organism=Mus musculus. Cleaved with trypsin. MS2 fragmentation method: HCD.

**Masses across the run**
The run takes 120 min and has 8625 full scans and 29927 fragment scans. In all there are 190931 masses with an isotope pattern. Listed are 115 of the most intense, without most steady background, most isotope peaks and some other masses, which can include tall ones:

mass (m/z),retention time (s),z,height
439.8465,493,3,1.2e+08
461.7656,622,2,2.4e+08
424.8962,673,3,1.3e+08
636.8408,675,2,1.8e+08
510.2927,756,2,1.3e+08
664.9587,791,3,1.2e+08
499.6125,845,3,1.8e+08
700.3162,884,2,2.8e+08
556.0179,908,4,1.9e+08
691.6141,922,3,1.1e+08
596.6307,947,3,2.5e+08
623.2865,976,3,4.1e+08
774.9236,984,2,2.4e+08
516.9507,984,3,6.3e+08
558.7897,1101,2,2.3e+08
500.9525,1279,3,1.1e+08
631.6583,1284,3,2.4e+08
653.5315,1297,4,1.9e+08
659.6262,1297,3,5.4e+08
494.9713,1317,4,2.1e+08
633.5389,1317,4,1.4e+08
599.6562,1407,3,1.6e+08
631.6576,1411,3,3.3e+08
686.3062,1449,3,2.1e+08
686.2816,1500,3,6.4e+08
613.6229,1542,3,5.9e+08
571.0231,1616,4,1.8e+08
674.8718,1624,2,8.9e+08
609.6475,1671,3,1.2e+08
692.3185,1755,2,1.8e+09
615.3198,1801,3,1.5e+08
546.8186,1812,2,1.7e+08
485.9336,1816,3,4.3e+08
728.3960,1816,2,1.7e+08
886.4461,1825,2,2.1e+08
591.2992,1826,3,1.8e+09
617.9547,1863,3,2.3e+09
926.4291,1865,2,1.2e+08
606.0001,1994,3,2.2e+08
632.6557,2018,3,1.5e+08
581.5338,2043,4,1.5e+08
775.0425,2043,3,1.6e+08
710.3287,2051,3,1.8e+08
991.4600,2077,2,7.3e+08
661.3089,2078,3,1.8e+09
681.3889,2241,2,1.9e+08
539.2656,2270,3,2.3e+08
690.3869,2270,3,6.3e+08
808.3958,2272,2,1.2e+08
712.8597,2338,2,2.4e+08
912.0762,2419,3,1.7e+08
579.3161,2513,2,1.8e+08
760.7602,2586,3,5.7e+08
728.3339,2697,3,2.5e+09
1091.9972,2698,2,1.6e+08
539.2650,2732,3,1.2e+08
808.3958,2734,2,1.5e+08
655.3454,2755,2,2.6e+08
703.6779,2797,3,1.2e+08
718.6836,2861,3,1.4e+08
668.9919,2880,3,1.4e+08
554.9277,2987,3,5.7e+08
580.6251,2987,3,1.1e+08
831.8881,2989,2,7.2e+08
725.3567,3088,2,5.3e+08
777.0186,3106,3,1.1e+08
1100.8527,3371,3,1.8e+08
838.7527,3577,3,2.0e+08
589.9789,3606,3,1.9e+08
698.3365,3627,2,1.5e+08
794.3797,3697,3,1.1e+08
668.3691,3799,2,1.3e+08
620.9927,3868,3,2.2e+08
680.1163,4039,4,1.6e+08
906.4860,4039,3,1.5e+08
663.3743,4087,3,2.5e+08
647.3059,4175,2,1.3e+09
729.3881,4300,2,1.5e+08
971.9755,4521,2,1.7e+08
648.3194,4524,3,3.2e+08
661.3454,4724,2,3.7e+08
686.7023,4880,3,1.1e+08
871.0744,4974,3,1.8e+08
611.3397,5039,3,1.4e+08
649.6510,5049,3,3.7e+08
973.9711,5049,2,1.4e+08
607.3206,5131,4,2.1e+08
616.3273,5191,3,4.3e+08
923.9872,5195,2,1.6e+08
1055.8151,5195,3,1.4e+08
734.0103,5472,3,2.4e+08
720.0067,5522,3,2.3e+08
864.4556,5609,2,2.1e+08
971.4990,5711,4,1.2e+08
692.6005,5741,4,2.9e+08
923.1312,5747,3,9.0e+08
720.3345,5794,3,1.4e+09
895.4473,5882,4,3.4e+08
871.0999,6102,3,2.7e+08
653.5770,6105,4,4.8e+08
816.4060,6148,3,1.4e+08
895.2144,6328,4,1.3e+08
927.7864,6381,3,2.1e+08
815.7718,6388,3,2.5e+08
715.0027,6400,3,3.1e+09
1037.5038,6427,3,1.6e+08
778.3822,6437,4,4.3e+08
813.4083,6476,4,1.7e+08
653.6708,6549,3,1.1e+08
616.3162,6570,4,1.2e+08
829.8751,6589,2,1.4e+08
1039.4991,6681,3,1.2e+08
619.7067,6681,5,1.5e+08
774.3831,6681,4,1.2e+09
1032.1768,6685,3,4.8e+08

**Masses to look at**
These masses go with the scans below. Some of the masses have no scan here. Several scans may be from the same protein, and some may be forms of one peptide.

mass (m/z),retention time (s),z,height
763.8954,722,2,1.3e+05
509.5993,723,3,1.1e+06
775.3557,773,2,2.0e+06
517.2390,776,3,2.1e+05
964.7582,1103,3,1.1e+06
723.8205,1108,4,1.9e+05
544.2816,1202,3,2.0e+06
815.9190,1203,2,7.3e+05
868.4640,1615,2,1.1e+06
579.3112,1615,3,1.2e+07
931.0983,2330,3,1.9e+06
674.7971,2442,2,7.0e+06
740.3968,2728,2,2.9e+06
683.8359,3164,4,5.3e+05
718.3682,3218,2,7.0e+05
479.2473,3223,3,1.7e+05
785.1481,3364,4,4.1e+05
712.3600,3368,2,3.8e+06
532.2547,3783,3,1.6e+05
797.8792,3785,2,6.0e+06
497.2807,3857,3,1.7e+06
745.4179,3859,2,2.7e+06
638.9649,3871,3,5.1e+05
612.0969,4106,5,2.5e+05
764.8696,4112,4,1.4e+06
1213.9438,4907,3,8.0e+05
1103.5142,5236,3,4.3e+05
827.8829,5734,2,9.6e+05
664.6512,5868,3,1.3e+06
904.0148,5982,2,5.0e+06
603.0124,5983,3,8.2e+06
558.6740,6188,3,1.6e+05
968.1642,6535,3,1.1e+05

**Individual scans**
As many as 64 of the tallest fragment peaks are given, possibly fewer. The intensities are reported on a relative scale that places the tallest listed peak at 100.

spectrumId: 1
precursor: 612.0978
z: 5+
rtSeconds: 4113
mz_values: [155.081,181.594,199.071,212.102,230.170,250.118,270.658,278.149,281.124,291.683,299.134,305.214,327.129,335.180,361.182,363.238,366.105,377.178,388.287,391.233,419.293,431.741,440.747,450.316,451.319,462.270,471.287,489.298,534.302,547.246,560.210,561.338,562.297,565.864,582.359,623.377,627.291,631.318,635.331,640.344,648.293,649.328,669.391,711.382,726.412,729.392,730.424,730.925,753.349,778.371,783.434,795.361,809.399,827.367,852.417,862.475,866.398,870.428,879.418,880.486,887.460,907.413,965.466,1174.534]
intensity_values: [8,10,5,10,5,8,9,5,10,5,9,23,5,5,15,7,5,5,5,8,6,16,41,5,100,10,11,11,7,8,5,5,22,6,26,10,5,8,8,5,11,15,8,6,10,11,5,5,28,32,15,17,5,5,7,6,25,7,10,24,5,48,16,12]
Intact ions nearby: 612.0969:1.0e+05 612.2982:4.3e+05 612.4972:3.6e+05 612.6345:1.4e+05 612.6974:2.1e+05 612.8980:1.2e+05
Sequence: [TMTpro]-PC[Carbamidomethyl]SEEPST[Phospho]PPPVAVGTGEPGGSMK[TMTpro] - 60% / [TMTpro]-PC[Carbamidomethyl]SEEPS[Phospho]TPPPVAVGTGEPGGSMK[TMTpro] - 25% / [TMTpro]-PC[Carbamidomethyl]SEEPSTPPPVAVGT[Phospho]GEPGGSMK[TMTpro] - 5%
Positional isomers that this scan does not fully resolve.
Fragment ions for the leading candidate: internal PG (155.081); internal PGG (212.102); y2^2 (291.683); internal PGGS (299.134); cleaved tag (305.214); internal PST[Phospho] (366.105); internal PPPV (391.233); y6-H2O^2 (431.741); y6^2 (440.747); y1 (451.319); internal PPPVA (462.270); a2 (534.302); internal PST[Phospho]PP (560.210); internal PPPVAV (561.338); b2 (562.297); y2 (582.359); b3-H2O (631.318); b3 (649.328); y3 (669.391); y4 (726.412); b4 (778.371); y5 (783.434); y6-H2O (862.475); a5 (879.418); y6 (880.486); b5 (907.413); b8-H3PO4 (1174.534)

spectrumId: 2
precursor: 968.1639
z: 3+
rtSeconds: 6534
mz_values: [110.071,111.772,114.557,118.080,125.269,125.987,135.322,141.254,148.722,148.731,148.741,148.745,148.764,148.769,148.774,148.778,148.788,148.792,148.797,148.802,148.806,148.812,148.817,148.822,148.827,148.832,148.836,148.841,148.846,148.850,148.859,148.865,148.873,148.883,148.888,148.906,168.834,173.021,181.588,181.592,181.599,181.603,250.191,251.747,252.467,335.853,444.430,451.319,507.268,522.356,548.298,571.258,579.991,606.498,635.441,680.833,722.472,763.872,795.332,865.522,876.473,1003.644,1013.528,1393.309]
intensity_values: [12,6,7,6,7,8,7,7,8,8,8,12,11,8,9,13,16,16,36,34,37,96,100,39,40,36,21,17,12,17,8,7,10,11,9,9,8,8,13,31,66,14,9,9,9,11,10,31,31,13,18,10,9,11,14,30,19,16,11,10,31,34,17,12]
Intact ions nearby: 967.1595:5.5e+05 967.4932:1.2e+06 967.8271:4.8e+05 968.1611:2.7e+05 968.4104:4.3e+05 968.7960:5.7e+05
Sequence: [TMTpro]-GADLSQHMFS[Phospho]PSWAPALSLAK[TMTpro] - 90%
Fragment ions: imm H (110.071); y1 (451.319); b7^2 (507.268); y2 (522.356); b3 (548.298); y3 (635.441); b10-H3PO4^2 (680.833); y4 (722.472); b6 (876.473); y7 (1003.644); b7 (1013.528)

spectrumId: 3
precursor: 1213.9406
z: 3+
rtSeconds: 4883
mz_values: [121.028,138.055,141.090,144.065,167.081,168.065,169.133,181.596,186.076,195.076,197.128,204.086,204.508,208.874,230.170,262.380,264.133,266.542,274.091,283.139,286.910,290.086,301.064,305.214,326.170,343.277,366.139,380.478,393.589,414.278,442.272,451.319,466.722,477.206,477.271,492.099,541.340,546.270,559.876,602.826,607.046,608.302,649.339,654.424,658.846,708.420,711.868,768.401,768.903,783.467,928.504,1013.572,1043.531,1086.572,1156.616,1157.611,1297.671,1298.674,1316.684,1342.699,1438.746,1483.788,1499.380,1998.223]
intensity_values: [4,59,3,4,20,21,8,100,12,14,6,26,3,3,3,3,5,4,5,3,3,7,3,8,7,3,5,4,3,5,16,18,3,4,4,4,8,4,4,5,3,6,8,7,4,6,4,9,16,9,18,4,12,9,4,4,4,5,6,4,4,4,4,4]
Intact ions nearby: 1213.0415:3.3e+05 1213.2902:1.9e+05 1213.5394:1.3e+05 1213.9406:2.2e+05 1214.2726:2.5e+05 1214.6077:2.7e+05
Sequence: [TMTpro]-HVLETSDT[Phospho]QPVEISPSPPGQLN[Deamidated]GYQEK[TMTpro] - 90%
Fragment ions: internal PGQ (283.139); cleaved tag (305.214); internal PVE (326.170); a1 (414.278); b1 (442.272); y1 (451.319); b6-H2O^2 (477.271); b2 (541.340); internal PPGQLN[Deamidated] (608.302); b9-H3PO4^2 (649.339); b3 (654.424); y3 (708.420); y11^2 (768.401); y11^2 iso1 (768.903); b4 (783.467); y5 (928.504); y6 (1043.531); b7 (1086.572); y7 (1156.616); y7 iso1 (1157.611); b9-H3PO4 (1297.671); b9-H3PO4 iso1 (1298.674); y10 (1438.746)

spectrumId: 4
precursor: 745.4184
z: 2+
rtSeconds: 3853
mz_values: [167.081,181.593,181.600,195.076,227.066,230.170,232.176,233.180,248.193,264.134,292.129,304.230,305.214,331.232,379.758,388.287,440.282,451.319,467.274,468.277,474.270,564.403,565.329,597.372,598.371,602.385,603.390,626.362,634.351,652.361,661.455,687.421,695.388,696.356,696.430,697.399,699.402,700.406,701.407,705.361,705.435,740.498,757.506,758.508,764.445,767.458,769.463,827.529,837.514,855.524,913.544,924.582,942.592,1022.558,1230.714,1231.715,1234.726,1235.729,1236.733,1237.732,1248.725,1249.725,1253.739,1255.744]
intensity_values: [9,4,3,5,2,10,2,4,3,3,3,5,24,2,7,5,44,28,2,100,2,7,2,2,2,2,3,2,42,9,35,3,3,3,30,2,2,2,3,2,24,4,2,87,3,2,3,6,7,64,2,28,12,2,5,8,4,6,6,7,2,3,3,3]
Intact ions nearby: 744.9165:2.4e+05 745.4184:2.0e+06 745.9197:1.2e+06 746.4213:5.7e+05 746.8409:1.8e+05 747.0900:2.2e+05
Sequence: [TMTpro]-YPS[Phospho]PPLK[TMTpro] - 99%
Fragment ions: cleaved tag (305.214); y4^2 (379.758); a1 (440.282); y1 (451.319); b1 (468.277); y2 (564.403); b2 (565.329); b3-H3PO4 (634.351); y3 (661.455); p-H3PO4^2 (696.430); y4-H2O (740.498); y4 (758.508); y5-H3PO4 (827.529); y6-H3PO4 (924.582); y6 (1022.558)

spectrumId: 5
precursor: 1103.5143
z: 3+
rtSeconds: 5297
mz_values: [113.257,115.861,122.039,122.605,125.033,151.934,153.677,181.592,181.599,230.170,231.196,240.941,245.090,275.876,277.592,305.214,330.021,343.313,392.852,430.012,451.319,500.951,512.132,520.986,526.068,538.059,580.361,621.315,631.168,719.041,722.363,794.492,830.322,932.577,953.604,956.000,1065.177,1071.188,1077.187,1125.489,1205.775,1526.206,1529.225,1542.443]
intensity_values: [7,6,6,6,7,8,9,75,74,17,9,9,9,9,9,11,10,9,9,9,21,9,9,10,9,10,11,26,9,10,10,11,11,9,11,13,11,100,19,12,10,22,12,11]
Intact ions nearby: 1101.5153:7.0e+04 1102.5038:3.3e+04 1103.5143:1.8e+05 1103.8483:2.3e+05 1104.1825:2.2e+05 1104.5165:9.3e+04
Sequence: [TMTpro]-GSGDTSNFDDYEEEEIRVS[Phospho]ITEK[TMTpro] - 60% / [TMTpro]-GSGDTS[Phospho]NFDDYEEEEIRVSITEK[TMTpro] - 25%
Positional isomers that this scan does not fully resolve.
Fragment ions for the leading candidate: cleaved tag (305.214); y1 (451.319); y2 (580.361); b4 (621.315); b5 (722.363); y4 (794.492); y13-H3PO4^2 (956.000)

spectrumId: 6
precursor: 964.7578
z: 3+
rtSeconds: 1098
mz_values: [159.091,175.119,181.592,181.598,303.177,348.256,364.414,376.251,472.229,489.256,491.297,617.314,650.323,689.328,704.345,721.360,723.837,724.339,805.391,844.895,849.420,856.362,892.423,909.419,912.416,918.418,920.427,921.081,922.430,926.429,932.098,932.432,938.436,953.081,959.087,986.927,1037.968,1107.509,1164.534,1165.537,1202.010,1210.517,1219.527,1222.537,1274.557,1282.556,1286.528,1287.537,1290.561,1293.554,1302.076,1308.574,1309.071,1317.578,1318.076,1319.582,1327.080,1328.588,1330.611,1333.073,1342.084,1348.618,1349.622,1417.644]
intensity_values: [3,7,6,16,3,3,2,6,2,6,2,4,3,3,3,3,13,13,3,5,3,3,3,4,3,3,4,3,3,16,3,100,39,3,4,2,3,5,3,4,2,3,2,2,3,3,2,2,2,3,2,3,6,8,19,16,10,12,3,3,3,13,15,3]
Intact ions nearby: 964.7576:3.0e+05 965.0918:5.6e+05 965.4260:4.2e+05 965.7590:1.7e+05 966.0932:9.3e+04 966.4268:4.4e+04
Sequence: [TMTpro]-ANC[Carbamidomethyl]AQEENRS[Phospho]PSGSQSTSGAWGAR - 99%
Fragment ions: imm W (159.091); y1 (175.119); y3 (303.177); a1 (348.256); b1 (376.251); y4-NH3 (472.229); y4 (489.256); y6 (617.314); b3 (650.323); b9^2 (689.328); y7 (704.345); b4 (721.360); b10-H3PO4^2 (723.837); b10-H3PO4^2 iso1 (724.339); y8 (805.391); b5 (849.420); b12-NH3^2 (856.362); y9 (892.423); p-H3PO4^3 (932.098); p-NH3^3 (959.087); b7 (1107.509); y12 (1164.534); y12 iso1 (1165.537); b21-H2O^2 (1286.528); y14-H2O (1330.611); y14 (1348.618); y14 iso1 (1349.622); y15-H3PO4 (1417.644)

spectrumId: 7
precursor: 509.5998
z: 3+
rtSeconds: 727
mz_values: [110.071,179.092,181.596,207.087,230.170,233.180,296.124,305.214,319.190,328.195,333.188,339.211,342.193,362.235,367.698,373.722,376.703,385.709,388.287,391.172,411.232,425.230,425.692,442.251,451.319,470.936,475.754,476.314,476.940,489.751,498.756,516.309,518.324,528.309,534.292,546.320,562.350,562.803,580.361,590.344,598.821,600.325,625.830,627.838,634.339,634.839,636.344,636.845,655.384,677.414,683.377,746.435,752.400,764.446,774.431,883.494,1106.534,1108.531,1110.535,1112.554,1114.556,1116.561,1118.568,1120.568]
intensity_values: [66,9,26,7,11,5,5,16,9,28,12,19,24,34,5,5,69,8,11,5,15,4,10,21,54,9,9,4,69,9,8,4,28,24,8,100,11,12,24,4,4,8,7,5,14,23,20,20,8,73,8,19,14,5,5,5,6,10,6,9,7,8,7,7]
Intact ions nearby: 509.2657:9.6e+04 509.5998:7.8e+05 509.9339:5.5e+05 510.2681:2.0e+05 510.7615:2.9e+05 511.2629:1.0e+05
Sequence: [TMTpro]-GPSHS[Phospho]PEK[TMTpro] - 99%
Fragment ions: imm H (110.071); cleaved tag (305.214); b4-H2O^2 (333.188); y3^2 (339.211); b4^2 (342.193); b1 (362.235); y4-H3PO4^2 (373.722); b5-H3PO4^2 (376.703); b6-H3PO4^2 (425.230); b5^2 (425.692); y5-H3PO4^2 (442.251); y1 (451.319); p-H3PO4^3 (476.940); b7-H3PO4^2 (489.751); a3 (518.324); b3-H2O (528.309); y7-H3PO4^2 (534.292); b3 (546.320); y2-H2O (562.350); y2 (580.361); a4 (655.384); y3 (677.414); b4 (683.377); y4-H3PO4 (746.435); b5-H3PO4 (752.400); y5-H3PO4 (883.494)

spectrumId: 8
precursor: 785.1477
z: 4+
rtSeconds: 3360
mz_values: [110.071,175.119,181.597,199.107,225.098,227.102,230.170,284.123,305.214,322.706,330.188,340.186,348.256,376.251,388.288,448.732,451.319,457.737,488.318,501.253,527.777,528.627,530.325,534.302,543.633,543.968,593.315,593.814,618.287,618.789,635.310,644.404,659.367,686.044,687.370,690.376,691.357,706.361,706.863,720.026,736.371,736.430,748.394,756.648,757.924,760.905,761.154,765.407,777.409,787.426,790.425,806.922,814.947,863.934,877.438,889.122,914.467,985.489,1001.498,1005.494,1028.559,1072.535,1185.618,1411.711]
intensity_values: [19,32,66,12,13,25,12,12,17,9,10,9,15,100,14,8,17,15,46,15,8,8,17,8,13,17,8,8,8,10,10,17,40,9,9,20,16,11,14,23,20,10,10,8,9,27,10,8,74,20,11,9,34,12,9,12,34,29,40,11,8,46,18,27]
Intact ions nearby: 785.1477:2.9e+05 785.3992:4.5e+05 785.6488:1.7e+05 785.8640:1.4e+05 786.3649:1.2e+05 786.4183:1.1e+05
Sequence: [TMTpro]-APGEQES[Phospho]PK[TMTpro]NPEIASHSSDSLLR - 99%
Fragment ions: imm H (110.071); y1 (175.119); internal PE-CO (199.107); internal SH (225.098); internal PE (227.102); internal PGE (284.123); cleaved tag (305.214); internal PEI (340.186); a1 (348.256); b1 (376.251); y8-H2O^2 (448.732); y8^2 (457.737); y4 (488.318); y9^2 (501.253); b3 (530.325); y11^2 (593.315); y11^2 iso1 (593.814); internal PEIASH (635.310); internal PK[TMTpro]N (644.404); b4 (659.367); y6 (690.376); y13^2 (706.361); y13^2 iso1 (706.863); b9-H3PO4^2 (757.924); y7 (777.409); b5 (787.426); b10-H3PO4^2 (814.947); b10^2 (863.934); y8 (914.467); b7-H3PO4 (985.489); y9 (1001.498); y10 (1072.535); y11 (1185.618); y13 (1411.711)

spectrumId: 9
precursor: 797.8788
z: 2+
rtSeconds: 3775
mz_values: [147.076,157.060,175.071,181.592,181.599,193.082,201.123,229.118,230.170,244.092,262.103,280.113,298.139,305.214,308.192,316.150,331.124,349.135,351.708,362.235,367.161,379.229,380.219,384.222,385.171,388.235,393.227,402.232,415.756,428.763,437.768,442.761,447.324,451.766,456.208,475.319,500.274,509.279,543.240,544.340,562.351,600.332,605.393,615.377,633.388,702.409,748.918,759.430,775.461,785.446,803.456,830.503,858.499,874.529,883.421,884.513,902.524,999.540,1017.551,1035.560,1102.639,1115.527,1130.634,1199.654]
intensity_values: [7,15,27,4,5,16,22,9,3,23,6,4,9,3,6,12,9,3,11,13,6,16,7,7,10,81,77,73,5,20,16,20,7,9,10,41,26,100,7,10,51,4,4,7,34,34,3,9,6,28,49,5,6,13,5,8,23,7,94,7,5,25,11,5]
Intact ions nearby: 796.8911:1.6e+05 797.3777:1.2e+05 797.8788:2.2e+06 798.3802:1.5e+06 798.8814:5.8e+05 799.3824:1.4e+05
Sequence: [TMTpro]-GLSAS[Phospho]TVDLSSSS - 95%
Fragment ions: y2-H2O (175.071); y2 (193.082); y3-H2O (262.103); y3 (280.113); internal TVD-H2O (298.139); cleaved tag (305.214); internal TVD (316.150); y4-H2O (349.135); b1 (362.235); a2 (447.324); b2 (475.319); b3-H2O (544.340); b3 (562.351); a4 (605.393); b4-H2O (615.377); b4 (633.388); b5-H3PO4 (702.409); b6-H3PO4 (803.456); b6-H2O (883.421); b7-H3PO4 (902.524); b8-H3PO4 (1017.551); b8 (1115.527); b9-H3PO4 (1130.634)

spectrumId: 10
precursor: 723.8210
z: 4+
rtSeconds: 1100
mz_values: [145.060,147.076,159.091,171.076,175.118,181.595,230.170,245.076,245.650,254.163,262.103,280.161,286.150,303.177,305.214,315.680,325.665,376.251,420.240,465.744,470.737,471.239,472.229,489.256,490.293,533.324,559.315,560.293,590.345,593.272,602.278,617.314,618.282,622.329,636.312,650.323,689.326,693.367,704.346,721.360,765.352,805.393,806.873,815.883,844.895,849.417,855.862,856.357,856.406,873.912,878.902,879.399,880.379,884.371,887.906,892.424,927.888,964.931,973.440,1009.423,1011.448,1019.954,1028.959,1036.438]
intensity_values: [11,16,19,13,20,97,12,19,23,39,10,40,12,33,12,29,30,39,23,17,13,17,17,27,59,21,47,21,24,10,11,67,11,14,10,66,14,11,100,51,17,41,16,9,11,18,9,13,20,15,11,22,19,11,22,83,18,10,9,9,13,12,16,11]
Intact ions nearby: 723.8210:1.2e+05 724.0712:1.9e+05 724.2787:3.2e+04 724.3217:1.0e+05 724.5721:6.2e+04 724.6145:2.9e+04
The same neutral mass as scan 6, at another charge and at about the same time. The peaks in common include scan 6's b9^2, y1, y3, y4, y6, y7, y8 and y9.
Sequence: [TMTpro]-ANC[Carbamidomethyl]AQEENRS[Phospho]PSGSQSTSGAWGAR - 70% / [TMTpro]-ANC[Carbamidomethyl]AQEENRSPS[Phospho]GSQSTSGAWGAR - 20% / [TMTpro]-ANC[Carbamidomethyl]AQEENRSPSGS[Phospho]QSTSGAWGAR - 10%
Positional isomers that this scan does not fully resolve.
Fragment ions for the leading candidate: internal SG (145.060); imm W (159.091); y1 (175.118); y3-NH3 (286.150); y3 (303.177); cleaved tag (305.214); b1 (376.251); y4-NH3 (472.229); y4 (489.256); b2 (490.293); y5 (560.293); y6 (617.314); a3 (622.329); b3 (650.323); b9^2 (689.326); a4 (693.367); y7 (704.346); b4 (721.360); y8 (805.393); b12-H3PO4^2 (815.883); b5 (849.417); b12-H2O^2 (855.862); b12-NH3^2 (856.357); b13-H2O^2 (884.371); b14-H3PO4^2 (887.906); y9 (892.424); b14-H2O^2 (927.888); y19-H3PO4^2 (973.440)

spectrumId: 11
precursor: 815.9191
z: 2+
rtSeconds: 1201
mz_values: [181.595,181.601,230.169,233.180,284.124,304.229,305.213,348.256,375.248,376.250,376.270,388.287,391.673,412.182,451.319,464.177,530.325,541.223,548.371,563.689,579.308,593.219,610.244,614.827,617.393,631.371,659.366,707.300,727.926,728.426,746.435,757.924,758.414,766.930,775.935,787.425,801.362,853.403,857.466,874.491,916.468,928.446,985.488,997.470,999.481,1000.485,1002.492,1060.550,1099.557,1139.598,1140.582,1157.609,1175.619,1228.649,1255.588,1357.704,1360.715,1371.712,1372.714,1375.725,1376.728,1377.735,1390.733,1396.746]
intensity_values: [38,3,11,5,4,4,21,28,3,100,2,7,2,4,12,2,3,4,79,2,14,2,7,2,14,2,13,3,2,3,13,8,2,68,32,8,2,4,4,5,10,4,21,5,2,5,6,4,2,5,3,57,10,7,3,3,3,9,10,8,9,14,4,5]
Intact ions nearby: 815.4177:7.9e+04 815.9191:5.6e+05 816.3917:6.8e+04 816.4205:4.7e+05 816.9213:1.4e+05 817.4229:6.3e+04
Compared with scan 8, the neutral mass is about 1506.74 Da lighter. The peaks in common include that scan's b1, b3, b4 and b5.
Sequence: [TMTpro]-APGEQES[Phospho]PK[TMTpro] - 99%
Fragment ions: internal PGE (284.124); cleaved tag (305.213); a1 (348.256); b1 (376.250); internal PGEQ (412.182); y1 (451.319); b3 (530.325); internal PGEQE (541.223); y2 (548.371); y8-H3PO4^2 (579.308); y3-H3PO4 (617.393); a4 (631.371); b4 (659.366); y4-H3PO4 (746.435); p-H3PO4^2 (766.930); b5 (787.425); y5-H3PO4 (874.491); b6 (916.468); b7-H3PO4 (985.488); y7-H3PO4 (1060.550); y8-H3PO4 (1157.609); y8 (1255.588)

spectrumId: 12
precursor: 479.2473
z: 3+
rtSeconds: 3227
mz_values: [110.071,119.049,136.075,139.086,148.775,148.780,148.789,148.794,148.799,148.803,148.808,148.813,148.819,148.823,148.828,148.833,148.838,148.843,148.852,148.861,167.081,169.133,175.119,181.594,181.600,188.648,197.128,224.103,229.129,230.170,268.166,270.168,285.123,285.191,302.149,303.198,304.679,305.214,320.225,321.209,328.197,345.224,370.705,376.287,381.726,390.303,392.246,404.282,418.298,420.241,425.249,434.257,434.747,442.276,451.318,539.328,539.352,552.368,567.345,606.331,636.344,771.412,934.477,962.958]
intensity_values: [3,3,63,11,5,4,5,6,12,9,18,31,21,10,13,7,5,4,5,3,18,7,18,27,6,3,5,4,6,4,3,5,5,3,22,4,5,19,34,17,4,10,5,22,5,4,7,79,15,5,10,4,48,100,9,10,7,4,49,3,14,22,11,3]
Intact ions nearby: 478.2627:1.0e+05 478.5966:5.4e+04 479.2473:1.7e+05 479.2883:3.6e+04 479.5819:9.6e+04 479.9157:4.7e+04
Sequence: [TMTpro]-VYYS[Phospho]PPVAR - 99%
Fragment ions: imm Y (136.075); internal PV-CO (169.133); y1 (175.119); internal PV (197.128); y2-NH3 (229.129); internal PVA (268.166); y5^2 (270.168); y6-H3PO4^2 (304.679); cleaved tag (305.214); y3-NH3 (328.197); y3 (345.224); a1 (376.287); b1 (404.282); y4-NH3 (425.249); y4 (442.276); y5 (539.328); a2 (539.352); b2 (567.345); y7-H3PO4 (771.412); y8-H3PO4 (934.477)

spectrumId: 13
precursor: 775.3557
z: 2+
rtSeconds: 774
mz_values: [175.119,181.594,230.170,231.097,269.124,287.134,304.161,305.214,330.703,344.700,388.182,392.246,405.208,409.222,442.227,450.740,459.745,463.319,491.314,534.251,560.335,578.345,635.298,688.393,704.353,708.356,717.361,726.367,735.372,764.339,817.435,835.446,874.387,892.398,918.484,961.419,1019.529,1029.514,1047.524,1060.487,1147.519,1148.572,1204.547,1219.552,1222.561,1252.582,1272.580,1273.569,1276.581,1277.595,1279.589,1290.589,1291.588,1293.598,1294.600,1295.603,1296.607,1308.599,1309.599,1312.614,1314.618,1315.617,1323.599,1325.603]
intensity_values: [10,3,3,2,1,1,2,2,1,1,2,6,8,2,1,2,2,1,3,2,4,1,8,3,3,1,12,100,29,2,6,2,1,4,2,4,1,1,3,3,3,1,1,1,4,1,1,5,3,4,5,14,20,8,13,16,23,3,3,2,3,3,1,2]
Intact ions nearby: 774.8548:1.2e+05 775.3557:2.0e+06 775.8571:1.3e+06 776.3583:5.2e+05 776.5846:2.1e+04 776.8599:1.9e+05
Sequence: [TMTpro]-SVS[Phospho]QETETER - 99%
Fragment ions: y1 (175.119); internal ET (231.097); y2-NH3 (287.134); y2 (304.161); cleaved tag (305.214); y3-NH3 (388.182); b1 (392.246); y3 (405.208); a2 (463.319); b2 (491.314); y4 (534.251); b3-H3PO4 (560.335); y5 (635.298); b4-H3PO4 (688.393); p-H3PO4^2 (726.367); y6 (764.339); b5-H3PO4 (817.435); y7-H2O (874.387); y7 (892.398); b6-H3PO4 (918.484); y8-H3PO4 (961.419); b7-H3PO4 (1047.524); y9-H3PO4 (1060.487); b8-H3PO4 (1148.572)

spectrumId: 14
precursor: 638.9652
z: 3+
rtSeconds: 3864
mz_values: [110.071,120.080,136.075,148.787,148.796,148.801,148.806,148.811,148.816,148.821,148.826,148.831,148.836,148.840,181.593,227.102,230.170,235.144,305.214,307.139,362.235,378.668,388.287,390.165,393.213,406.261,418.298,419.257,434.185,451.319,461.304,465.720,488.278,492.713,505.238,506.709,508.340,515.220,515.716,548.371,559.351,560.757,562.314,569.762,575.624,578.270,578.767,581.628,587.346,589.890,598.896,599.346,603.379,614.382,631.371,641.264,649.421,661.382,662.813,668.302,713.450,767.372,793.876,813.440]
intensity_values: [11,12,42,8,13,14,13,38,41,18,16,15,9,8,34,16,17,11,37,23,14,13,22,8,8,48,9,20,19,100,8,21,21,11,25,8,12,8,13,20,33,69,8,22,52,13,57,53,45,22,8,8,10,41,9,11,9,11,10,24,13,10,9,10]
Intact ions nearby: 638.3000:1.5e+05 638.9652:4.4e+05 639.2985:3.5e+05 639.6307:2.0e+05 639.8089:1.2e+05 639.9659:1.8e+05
Sequence: [TMTpro]-LEEADWEM[Oxidation]SAGGGSR - 25%
Fragment ions: cleaved tag (305.214); b1 (418.298); y9^2 (434.185)

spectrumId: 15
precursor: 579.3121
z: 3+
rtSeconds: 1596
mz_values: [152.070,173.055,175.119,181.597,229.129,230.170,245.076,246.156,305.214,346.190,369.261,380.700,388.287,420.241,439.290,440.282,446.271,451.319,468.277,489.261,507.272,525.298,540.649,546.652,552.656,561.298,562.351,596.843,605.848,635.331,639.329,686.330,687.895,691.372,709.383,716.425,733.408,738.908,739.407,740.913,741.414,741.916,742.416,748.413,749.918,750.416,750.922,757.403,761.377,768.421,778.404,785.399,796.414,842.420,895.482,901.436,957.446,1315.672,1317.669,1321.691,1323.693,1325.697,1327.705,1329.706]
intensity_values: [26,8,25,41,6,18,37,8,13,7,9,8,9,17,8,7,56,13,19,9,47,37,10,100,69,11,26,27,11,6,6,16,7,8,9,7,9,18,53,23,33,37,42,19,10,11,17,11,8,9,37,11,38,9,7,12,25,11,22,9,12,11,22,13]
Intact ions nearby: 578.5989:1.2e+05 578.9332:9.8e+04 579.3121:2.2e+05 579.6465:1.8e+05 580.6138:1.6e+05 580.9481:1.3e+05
Sequence: [TMTpro]-K[TMTpro]AS[Phospho]AEDLSAR - 99%
Fragment ions: y1 (175.119); y2-NH3 (229.129); y2 (246.156); cleaved tag (305.214); b1^2 (369.261); b3-H3PO4^2 (439.290); y4 (446.271); p-H3PO4^3 (546.652); y5 (561.298); b6-H3PO4^2 (596.843); y7 (761.377); y9-H3PO4 (901.436)

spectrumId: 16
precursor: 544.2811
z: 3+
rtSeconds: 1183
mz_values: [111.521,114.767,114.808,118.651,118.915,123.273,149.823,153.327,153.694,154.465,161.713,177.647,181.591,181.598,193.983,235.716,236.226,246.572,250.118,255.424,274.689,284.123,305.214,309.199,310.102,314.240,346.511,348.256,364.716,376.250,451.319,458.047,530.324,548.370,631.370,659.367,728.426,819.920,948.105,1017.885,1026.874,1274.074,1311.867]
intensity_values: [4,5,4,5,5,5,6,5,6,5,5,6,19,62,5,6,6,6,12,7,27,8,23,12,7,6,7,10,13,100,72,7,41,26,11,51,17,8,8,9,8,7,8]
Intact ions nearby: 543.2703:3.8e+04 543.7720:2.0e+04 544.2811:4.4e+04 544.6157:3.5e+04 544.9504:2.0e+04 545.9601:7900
The same neutral mass as scan 11, in a different charge state and at about the same time. Recurring here: scan 11's b1, b3, b4, y1 and y2.
Sequence: [TMTpro]-APGEQES[Phospho]PK[TMTpro] - 99%
Fragment ions: y2^2 (274.689); internal PGE (284.123); cleaved tag (305.214); y3-H3PO4^2 (309.199); a1 (348.256); b1 (376.250); y1 (451.319); b3 (530.324); y2 (548.370); a4 (631.370); b4 (659.367)

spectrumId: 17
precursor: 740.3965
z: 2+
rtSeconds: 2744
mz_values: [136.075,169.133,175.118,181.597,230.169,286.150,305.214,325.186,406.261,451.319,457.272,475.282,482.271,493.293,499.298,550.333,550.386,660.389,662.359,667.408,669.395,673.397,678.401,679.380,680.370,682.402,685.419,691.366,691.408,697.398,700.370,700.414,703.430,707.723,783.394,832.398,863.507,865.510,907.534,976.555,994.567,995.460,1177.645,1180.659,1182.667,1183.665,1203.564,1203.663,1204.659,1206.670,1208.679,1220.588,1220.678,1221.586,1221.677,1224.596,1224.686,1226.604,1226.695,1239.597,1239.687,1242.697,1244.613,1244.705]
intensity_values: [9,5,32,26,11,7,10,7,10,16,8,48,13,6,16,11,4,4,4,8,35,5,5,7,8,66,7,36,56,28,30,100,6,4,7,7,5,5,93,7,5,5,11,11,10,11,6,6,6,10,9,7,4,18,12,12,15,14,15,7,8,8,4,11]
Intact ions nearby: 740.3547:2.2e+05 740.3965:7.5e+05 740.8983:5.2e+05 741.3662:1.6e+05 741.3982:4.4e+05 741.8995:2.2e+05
Sequence: [TMTpro]-TS[Phospho]PLPTPVQR - 98%
Fragment ions: y1 (175.118); y2-NH3 (286.150); cleaved tag (305.214); internal PVQ (325.186); b1 (406.261); b2-H3PO4 (475.282); y4-NH3 (482.271); y4 (499.298); y6-NH3 (680.370); b4-H3PO4 (685.419); p-H3PO4^2 (691.408); y6 (697.398); b4 (783.394); y8 (907.534); y9-H3PO4 (976.555)

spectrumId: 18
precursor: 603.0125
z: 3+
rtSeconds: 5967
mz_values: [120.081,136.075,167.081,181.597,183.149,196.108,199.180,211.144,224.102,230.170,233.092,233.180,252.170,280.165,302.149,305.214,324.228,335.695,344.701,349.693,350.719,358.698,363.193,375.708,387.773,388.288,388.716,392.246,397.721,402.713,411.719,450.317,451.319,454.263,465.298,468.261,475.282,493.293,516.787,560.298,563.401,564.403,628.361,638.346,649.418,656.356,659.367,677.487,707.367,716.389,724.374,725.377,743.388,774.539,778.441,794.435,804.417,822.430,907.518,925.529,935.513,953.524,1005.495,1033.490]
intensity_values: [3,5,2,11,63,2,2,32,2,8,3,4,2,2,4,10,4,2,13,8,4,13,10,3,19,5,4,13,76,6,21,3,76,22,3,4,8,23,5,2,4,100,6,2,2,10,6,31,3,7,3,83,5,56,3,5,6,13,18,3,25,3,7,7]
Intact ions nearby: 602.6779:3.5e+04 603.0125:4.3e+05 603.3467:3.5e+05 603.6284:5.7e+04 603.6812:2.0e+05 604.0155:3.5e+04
Sequence: [TMTpro]-STYS[Phospho]PLPLLK[TMTpro] - 99%
Fragment ions: imm Y (136.075); internal PL-CO (183.149); internal PL (211.144); cleaved tag (305.214); internal LPL (324.228); y4^2 (387.773); b1 (392.246); y1 (451.319); a2 (465.298); b2-H2O (475.282); b2 (493.293); y2 (564.403); a3 (628.361); b3-H2O (638.346); b3 (656.356); y3 (677.487); b4-H3PO4 (725.377); y4 (774.539); b5-H3PO4 (822.430); b6-H3PO4 (935.513); a6 (1005.495); b6 (1033.490)

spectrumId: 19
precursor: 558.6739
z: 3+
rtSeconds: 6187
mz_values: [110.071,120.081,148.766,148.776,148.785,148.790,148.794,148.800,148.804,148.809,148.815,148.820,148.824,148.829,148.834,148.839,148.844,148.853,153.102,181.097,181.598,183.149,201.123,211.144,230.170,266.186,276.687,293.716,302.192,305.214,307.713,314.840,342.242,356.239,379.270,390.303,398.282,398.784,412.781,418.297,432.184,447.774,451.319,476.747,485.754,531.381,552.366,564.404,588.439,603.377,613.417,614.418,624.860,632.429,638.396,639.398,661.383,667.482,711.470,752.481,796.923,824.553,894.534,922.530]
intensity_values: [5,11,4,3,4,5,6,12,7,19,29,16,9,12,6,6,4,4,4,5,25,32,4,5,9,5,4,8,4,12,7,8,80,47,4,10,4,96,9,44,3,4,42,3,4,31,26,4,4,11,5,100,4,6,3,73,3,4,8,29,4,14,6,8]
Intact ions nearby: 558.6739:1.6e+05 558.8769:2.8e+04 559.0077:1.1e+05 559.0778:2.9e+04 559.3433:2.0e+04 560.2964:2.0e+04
Sequence: [TMTpro]-LLT[Phospho]PIISTK[TMTpro] - 99%
Fragment ions: y2^2 (276.687); cleaved tag (305.214); a1 (390.303); b1 (418.297); y1 (451.319); b2 (531.381); y2 (552.366); b3-H3PO4 (614.418); y3 (639.398); b4-H3PO4 (711.470); y4 (752.481); b5-H3PO4 (824.553); a5 (894.534); b5 (922.530)

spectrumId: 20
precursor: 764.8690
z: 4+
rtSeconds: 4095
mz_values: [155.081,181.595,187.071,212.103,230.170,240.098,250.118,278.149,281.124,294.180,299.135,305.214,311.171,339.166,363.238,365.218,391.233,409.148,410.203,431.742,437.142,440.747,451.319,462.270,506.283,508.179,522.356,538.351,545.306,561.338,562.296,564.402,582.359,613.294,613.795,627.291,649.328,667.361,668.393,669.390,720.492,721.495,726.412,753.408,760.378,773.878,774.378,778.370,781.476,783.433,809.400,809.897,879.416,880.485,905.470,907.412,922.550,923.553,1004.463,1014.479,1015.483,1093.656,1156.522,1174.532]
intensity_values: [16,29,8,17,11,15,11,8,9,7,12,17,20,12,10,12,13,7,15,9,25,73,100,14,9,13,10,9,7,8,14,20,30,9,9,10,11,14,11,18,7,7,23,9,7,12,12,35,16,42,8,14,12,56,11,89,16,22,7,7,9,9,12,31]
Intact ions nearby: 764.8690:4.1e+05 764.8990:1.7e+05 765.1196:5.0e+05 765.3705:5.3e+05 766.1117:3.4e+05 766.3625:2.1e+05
Sequence: [TMTpro]-PC[Carbamidomethyl]SEEPST[Phospho]PPPVAVGTGEPGGSMK[TMTpro] - 60% / [TMTpro]-PC[Carbamidomethyl]SEEPS[Phospho]TPPPVAVGTGEPGGSMK[TMTpro] - 30% / [TMTpro]-PC[Carbamidomethyl]SEEPSTPPPVAVGT[Phospho]GEPGGSMK[TMTpro] - 5%
Positional isomers that this scan does not fully resolve.
Fragment ions for the leading candidate: internal PG (155.081); internal GE (187.071); internal PGG (212.103); internal PPV (294.180); internal PGGS (299.135); cleaved tag (305.214); internal PPVA (365.218); internal PPPV (391.233); y6-H2O^2 (431.742); y6^2 (440.747); y1 (451.319); internal PPPVA (462.270); internal PPPVAV (561.338); b2 (562.296); y2 (582.359); b3 (649.328); y3 (669.390); y4 (726.412); b4 (778.370); y5 (783.433); a5 (879.416); y6 (880.485); b5 (907.412); b6 (1004.463); b8-H3PO4 (1174.532)

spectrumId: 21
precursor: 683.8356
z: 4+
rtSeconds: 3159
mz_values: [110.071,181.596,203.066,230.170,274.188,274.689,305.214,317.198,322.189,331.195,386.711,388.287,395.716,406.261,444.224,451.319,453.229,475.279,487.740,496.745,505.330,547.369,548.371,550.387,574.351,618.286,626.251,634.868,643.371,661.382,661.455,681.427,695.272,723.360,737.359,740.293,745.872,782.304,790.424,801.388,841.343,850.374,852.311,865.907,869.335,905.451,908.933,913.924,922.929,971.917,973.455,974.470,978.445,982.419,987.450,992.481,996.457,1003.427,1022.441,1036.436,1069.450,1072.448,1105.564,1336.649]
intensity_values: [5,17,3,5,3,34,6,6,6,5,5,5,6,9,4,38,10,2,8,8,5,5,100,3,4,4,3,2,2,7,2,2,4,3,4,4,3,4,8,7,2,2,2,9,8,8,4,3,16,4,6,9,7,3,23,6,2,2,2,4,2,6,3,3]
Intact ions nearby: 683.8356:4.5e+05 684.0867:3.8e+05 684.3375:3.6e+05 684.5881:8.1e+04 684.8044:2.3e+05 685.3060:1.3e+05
Sequence: [TMTpro]-TVS[Phospho]SEDSLSSGHQENELPK[TMTpro] - 80% / [TMTpro]-TVSS[Phospho]EDSLSSGHQENELPK[TMTpro] - 20%
Positional isomers that this scan does not fully resolve.
Fragment ions for the leading candidate: imm H (110.071); internal DS (203.066); y2^2 (274.689); cleaved tag (305.214); b1 (406.261); y1 (451.319); b2 (505.330); y2 (548.371); b3-H3PO4 (574.351); b4-H3PO4 (661.382); y3 (661.455); b12-H3PO4^2 (737.359); b5-H3PO4 (790.424); b13-H3PO4^2 (801.388); b13^2 (850.374); b14-H3PO4^2 (865.907); b6-H3PO4 (905.451); b15-H3PO4^2 (922.929); b15^2 (971.917); b16-H3PO4^2 (987.450); b7-H3PO4 (992.481); b6 (1003.427); b16^2 (1036.436); b7-H2O (1072.448); b8-H3PO4 (1105.564); b11-H3PO4 (1336.649)

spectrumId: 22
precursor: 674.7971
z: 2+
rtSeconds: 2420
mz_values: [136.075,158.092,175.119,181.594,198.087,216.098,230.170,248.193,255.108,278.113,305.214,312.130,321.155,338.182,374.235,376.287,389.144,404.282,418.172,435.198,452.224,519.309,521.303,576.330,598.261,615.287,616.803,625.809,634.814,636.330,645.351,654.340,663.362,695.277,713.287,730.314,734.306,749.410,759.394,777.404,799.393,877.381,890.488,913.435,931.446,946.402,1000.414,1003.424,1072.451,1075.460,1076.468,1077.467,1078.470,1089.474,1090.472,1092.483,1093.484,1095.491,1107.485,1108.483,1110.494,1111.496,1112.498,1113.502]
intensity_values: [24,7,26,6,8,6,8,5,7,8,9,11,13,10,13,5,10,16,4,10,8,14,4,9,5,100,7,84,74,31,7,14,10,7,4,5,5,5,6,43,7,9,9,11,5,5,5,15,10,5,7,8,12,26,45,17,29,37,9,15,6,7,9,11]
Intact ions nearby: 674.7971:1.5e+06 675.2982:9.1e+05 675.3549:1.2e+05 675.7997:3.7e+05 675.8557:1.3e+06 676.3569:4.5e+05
Sequence: [TMTpro]-S[Phospho]FDYNYR - 99%
Fragment ions: imm Y (136.075); y1-NH3 (158.092); y1 (175.119); cleaved tag (305.214); y2-NH3 (321.155); y2 (338.182); y3-NH3 (435.198); y3 (452.224); b2-H3PO4 (521.303); y4-NH3 (598.261); y4 (615.287); p-H3PO4^2 (625.809); b3-H3PO4 (636.330); y5-NH3 (713.287); y5 (730.314); b3 (734.306); b4-H3PO4 (799.393); y6 (877.381); b5-H3PO4 (913.435)

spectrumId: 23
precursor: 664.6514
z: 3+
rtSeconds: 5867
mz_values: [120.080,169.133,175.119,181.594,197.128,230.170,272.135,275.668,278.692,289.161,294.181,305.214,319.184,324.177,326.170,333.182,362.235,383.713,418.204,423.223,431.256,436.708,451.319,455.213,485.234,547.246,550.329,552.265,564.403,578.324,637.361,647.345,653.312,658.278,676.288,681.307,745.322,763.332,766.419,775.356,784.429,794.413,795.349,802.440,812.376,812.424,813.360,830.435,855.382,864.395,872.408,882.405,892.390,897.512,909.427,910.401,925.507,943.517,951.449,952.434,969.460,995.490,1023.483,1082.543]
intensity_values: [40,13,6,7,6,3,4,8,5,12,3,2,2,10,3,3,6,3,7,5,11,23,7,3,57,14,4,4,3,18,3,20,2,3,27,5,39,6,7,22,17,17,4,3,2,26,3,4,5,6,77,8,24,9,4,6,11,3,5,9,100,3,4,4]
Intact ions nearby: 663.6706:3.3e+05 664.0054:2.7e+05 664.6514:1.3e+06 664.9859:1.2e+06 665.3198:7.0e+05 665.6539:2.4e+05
Sequence: [TMTpro]-GS[Phospho]FSFLPPVEEENR - 99%
Fragment ions: imm F (120.080); internal PV-CO (169.133); y1 (175.119); internal PV (197.128); y2-NH3 (272.135); y2 (289.161); internal PPV (294.181); cleaved tag (305.214); internal PVE (326.170); b1 (362.235); y3 (418.204); internal PPVE (423.223); b2-H3PO4 (431.256); y7^2 (436.708); internal PVEE (455.213); y8^2 (485.234); y4 (547.246); internal PPVEE (552.265); b3-H3PO4 (578.324); y5-H2O (658.278); y5 (676.288); internal PPVEEE (681.307); b4-H2O (745.322); b4 (763.332); y6 (775.356); b5-H3PO4 (812.424); y7-NH3 (855.382); y7 (872.408); a5 (882.405); b5-H2O (892.390); b5 (910.401); b6-H3PO4 (925.507); y8-H2O (951.449); y8-NH3 (952.434); y8 (969.460); a6 (995.490); b6 (1023.483); y9 (1082.543)

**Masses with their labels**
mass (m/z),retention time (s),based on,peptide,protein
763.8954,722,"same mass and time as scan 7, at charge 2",[TMTpro]-GPSHS[Phospho]PEK[TMTpro],CEFIP
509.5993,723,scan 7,[TMTpro]-GPSHS[Phospho]PEK[TMTpro],CEFIP
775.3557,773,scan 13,[TMTpro]-SVS[Phospho]QETETER,CEFIP
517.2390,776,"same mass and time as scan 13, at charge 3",[TMTpro]-SVS[Phospho]QETETER,CEFIP
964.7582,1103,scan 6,[TMTpro]-ANC[Carbamidomethyl]AQEENRS[Phospho]PSGSQSTSGAWGAR,CEFIP
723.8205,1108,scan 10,[TMTpro]-ANC[Carbamidomethyl]AQEENRS[Phospho]PSGSQSTSGAWGAR (site uncertain),CEFIP
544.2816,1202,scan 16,[TMTpro]-APGEQES[Phospho]PK[TMTpro],CEFIP
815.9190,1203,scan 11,[TMTpro]-APGEQES[Phospho]PK[TMTpro],CEFIP
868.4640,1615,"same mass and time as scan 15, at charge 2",[TMTpro]-K[TMTpro]AS[Phospho]AEDLSAR,CEFIP
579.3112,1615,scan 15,[TMTpro]-K[TMTpro]AS[Phospho]AEDLSAR,CEFIP
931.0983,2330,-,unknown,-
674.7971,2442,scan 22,[TMTpro]-S[Phospho]FDYNYR,Srsf10
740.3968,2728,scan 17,[TMTpro]-TS[Phospho]PLPTPVQR,CEFIP
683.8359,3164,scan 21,[TMTpro]-TVS[Phospho]SEDSLSSGHQENELPK[TMTpro] (site uncertain),CEFIP
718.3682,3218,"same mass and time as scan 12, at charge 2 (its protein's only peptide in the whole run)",[TMTpro]-VYYS[Phospho]PPVAR,Mtcl2 (rests on one peptide)
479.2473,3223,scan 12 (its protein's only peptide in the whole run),[TMTpro]-VYYS[Phospho]PPVAR,Mtcl2 (rests on one peptide)
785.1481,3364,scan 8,[TMTpro]-APGEQES[Phospho]PK[TMTpro]NPEIASHSSDSLLR,CEFIP
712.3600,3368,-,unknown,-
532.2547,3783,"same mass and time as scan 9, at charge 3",[TMTpro]-GLSAS[Phospho]TVDLSSSS,Klc4
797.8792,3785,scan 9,[TMTpro]-GLSAS[Phospho]TVDLSSSS,Klc4
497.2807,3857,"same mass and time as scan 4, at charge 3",[TMTpro]-YPS[Phospho]PPLK[TMTpro],CEFIP
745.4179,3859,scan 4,[TMTpro]-YPS[Phospho]PPLK[TMTpro],CEFIP
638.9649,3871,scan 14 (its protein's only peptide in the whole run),[TMTpro]-LEEADWEM[Oxidation]SAGGGSR (only a guess),"Inpp5b, if the peptide is right (rests on one peptide)"
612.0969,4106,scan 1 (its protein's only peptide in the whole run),[TMTpro]-PC[Carbamidomethyl]SEEPST[Phospho]PPPVAVGTGEPGGSMK[TMTpro] (site uncertain),Smtn (rests on one peptide)
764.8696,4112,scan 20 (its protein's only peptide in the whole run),[TMTpro]-PC[Carbamidomethyl]SEEPST[Phospho]PPPVAVGTGEPGGSMK[TMTpro] (site uncertain),Smtn (rests on one peptide)
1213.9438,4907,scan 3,[TMTpro]-HVLETSDT[Phospho]QPVEISPSPPGQLN[Deamidated]GYQEK[TMTpro],CEFIP
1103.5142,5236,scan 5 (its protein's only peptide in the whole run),[TMTpro]-GSGDTSNFDDYEEEEIRVS[Phospho]ITEK[TMTpro] (site uncertain),Prkacb (rests on one peptide)
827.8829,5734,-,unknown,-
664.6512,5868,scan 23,[TMTpro]-GS[Phospho]FSFLPPVEEENR,CEFIP
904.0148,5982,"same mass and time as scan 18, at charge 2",[TMTpro]-STYS[Phospho]PLPLLK[TMTpro],CEFIP
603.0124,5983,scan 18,[TMTpro]-STYS[Phospho]PLPLLK[TMTpro],CEFIP
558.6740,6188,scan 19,[TMTpro]-LLT[Phospho]PIISTK[TMTpro],CEFIP
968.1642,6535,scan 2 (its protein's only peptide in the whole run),[TMTpro]-GADLSQHMFS[Phospho]PSWAPALSLAK[TMTpro],Mast2 (rests on one peptide)

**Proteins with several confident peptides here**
- Scans 3, 4, 6, 7, 8, 10, 11, 13, 15, 16, 17, 18, 19, 21 and 23: 13 peptides of Cardiac-enriched FHL2-interacting protein (CEFIP, D3Z1D3). These scans cover residues 115-124, 215-237, 250-256, 334-357, 449-484, 515-524, 675-684, 811-820, 874-892, 953-966 and 1380-1387 of its 1412 residues.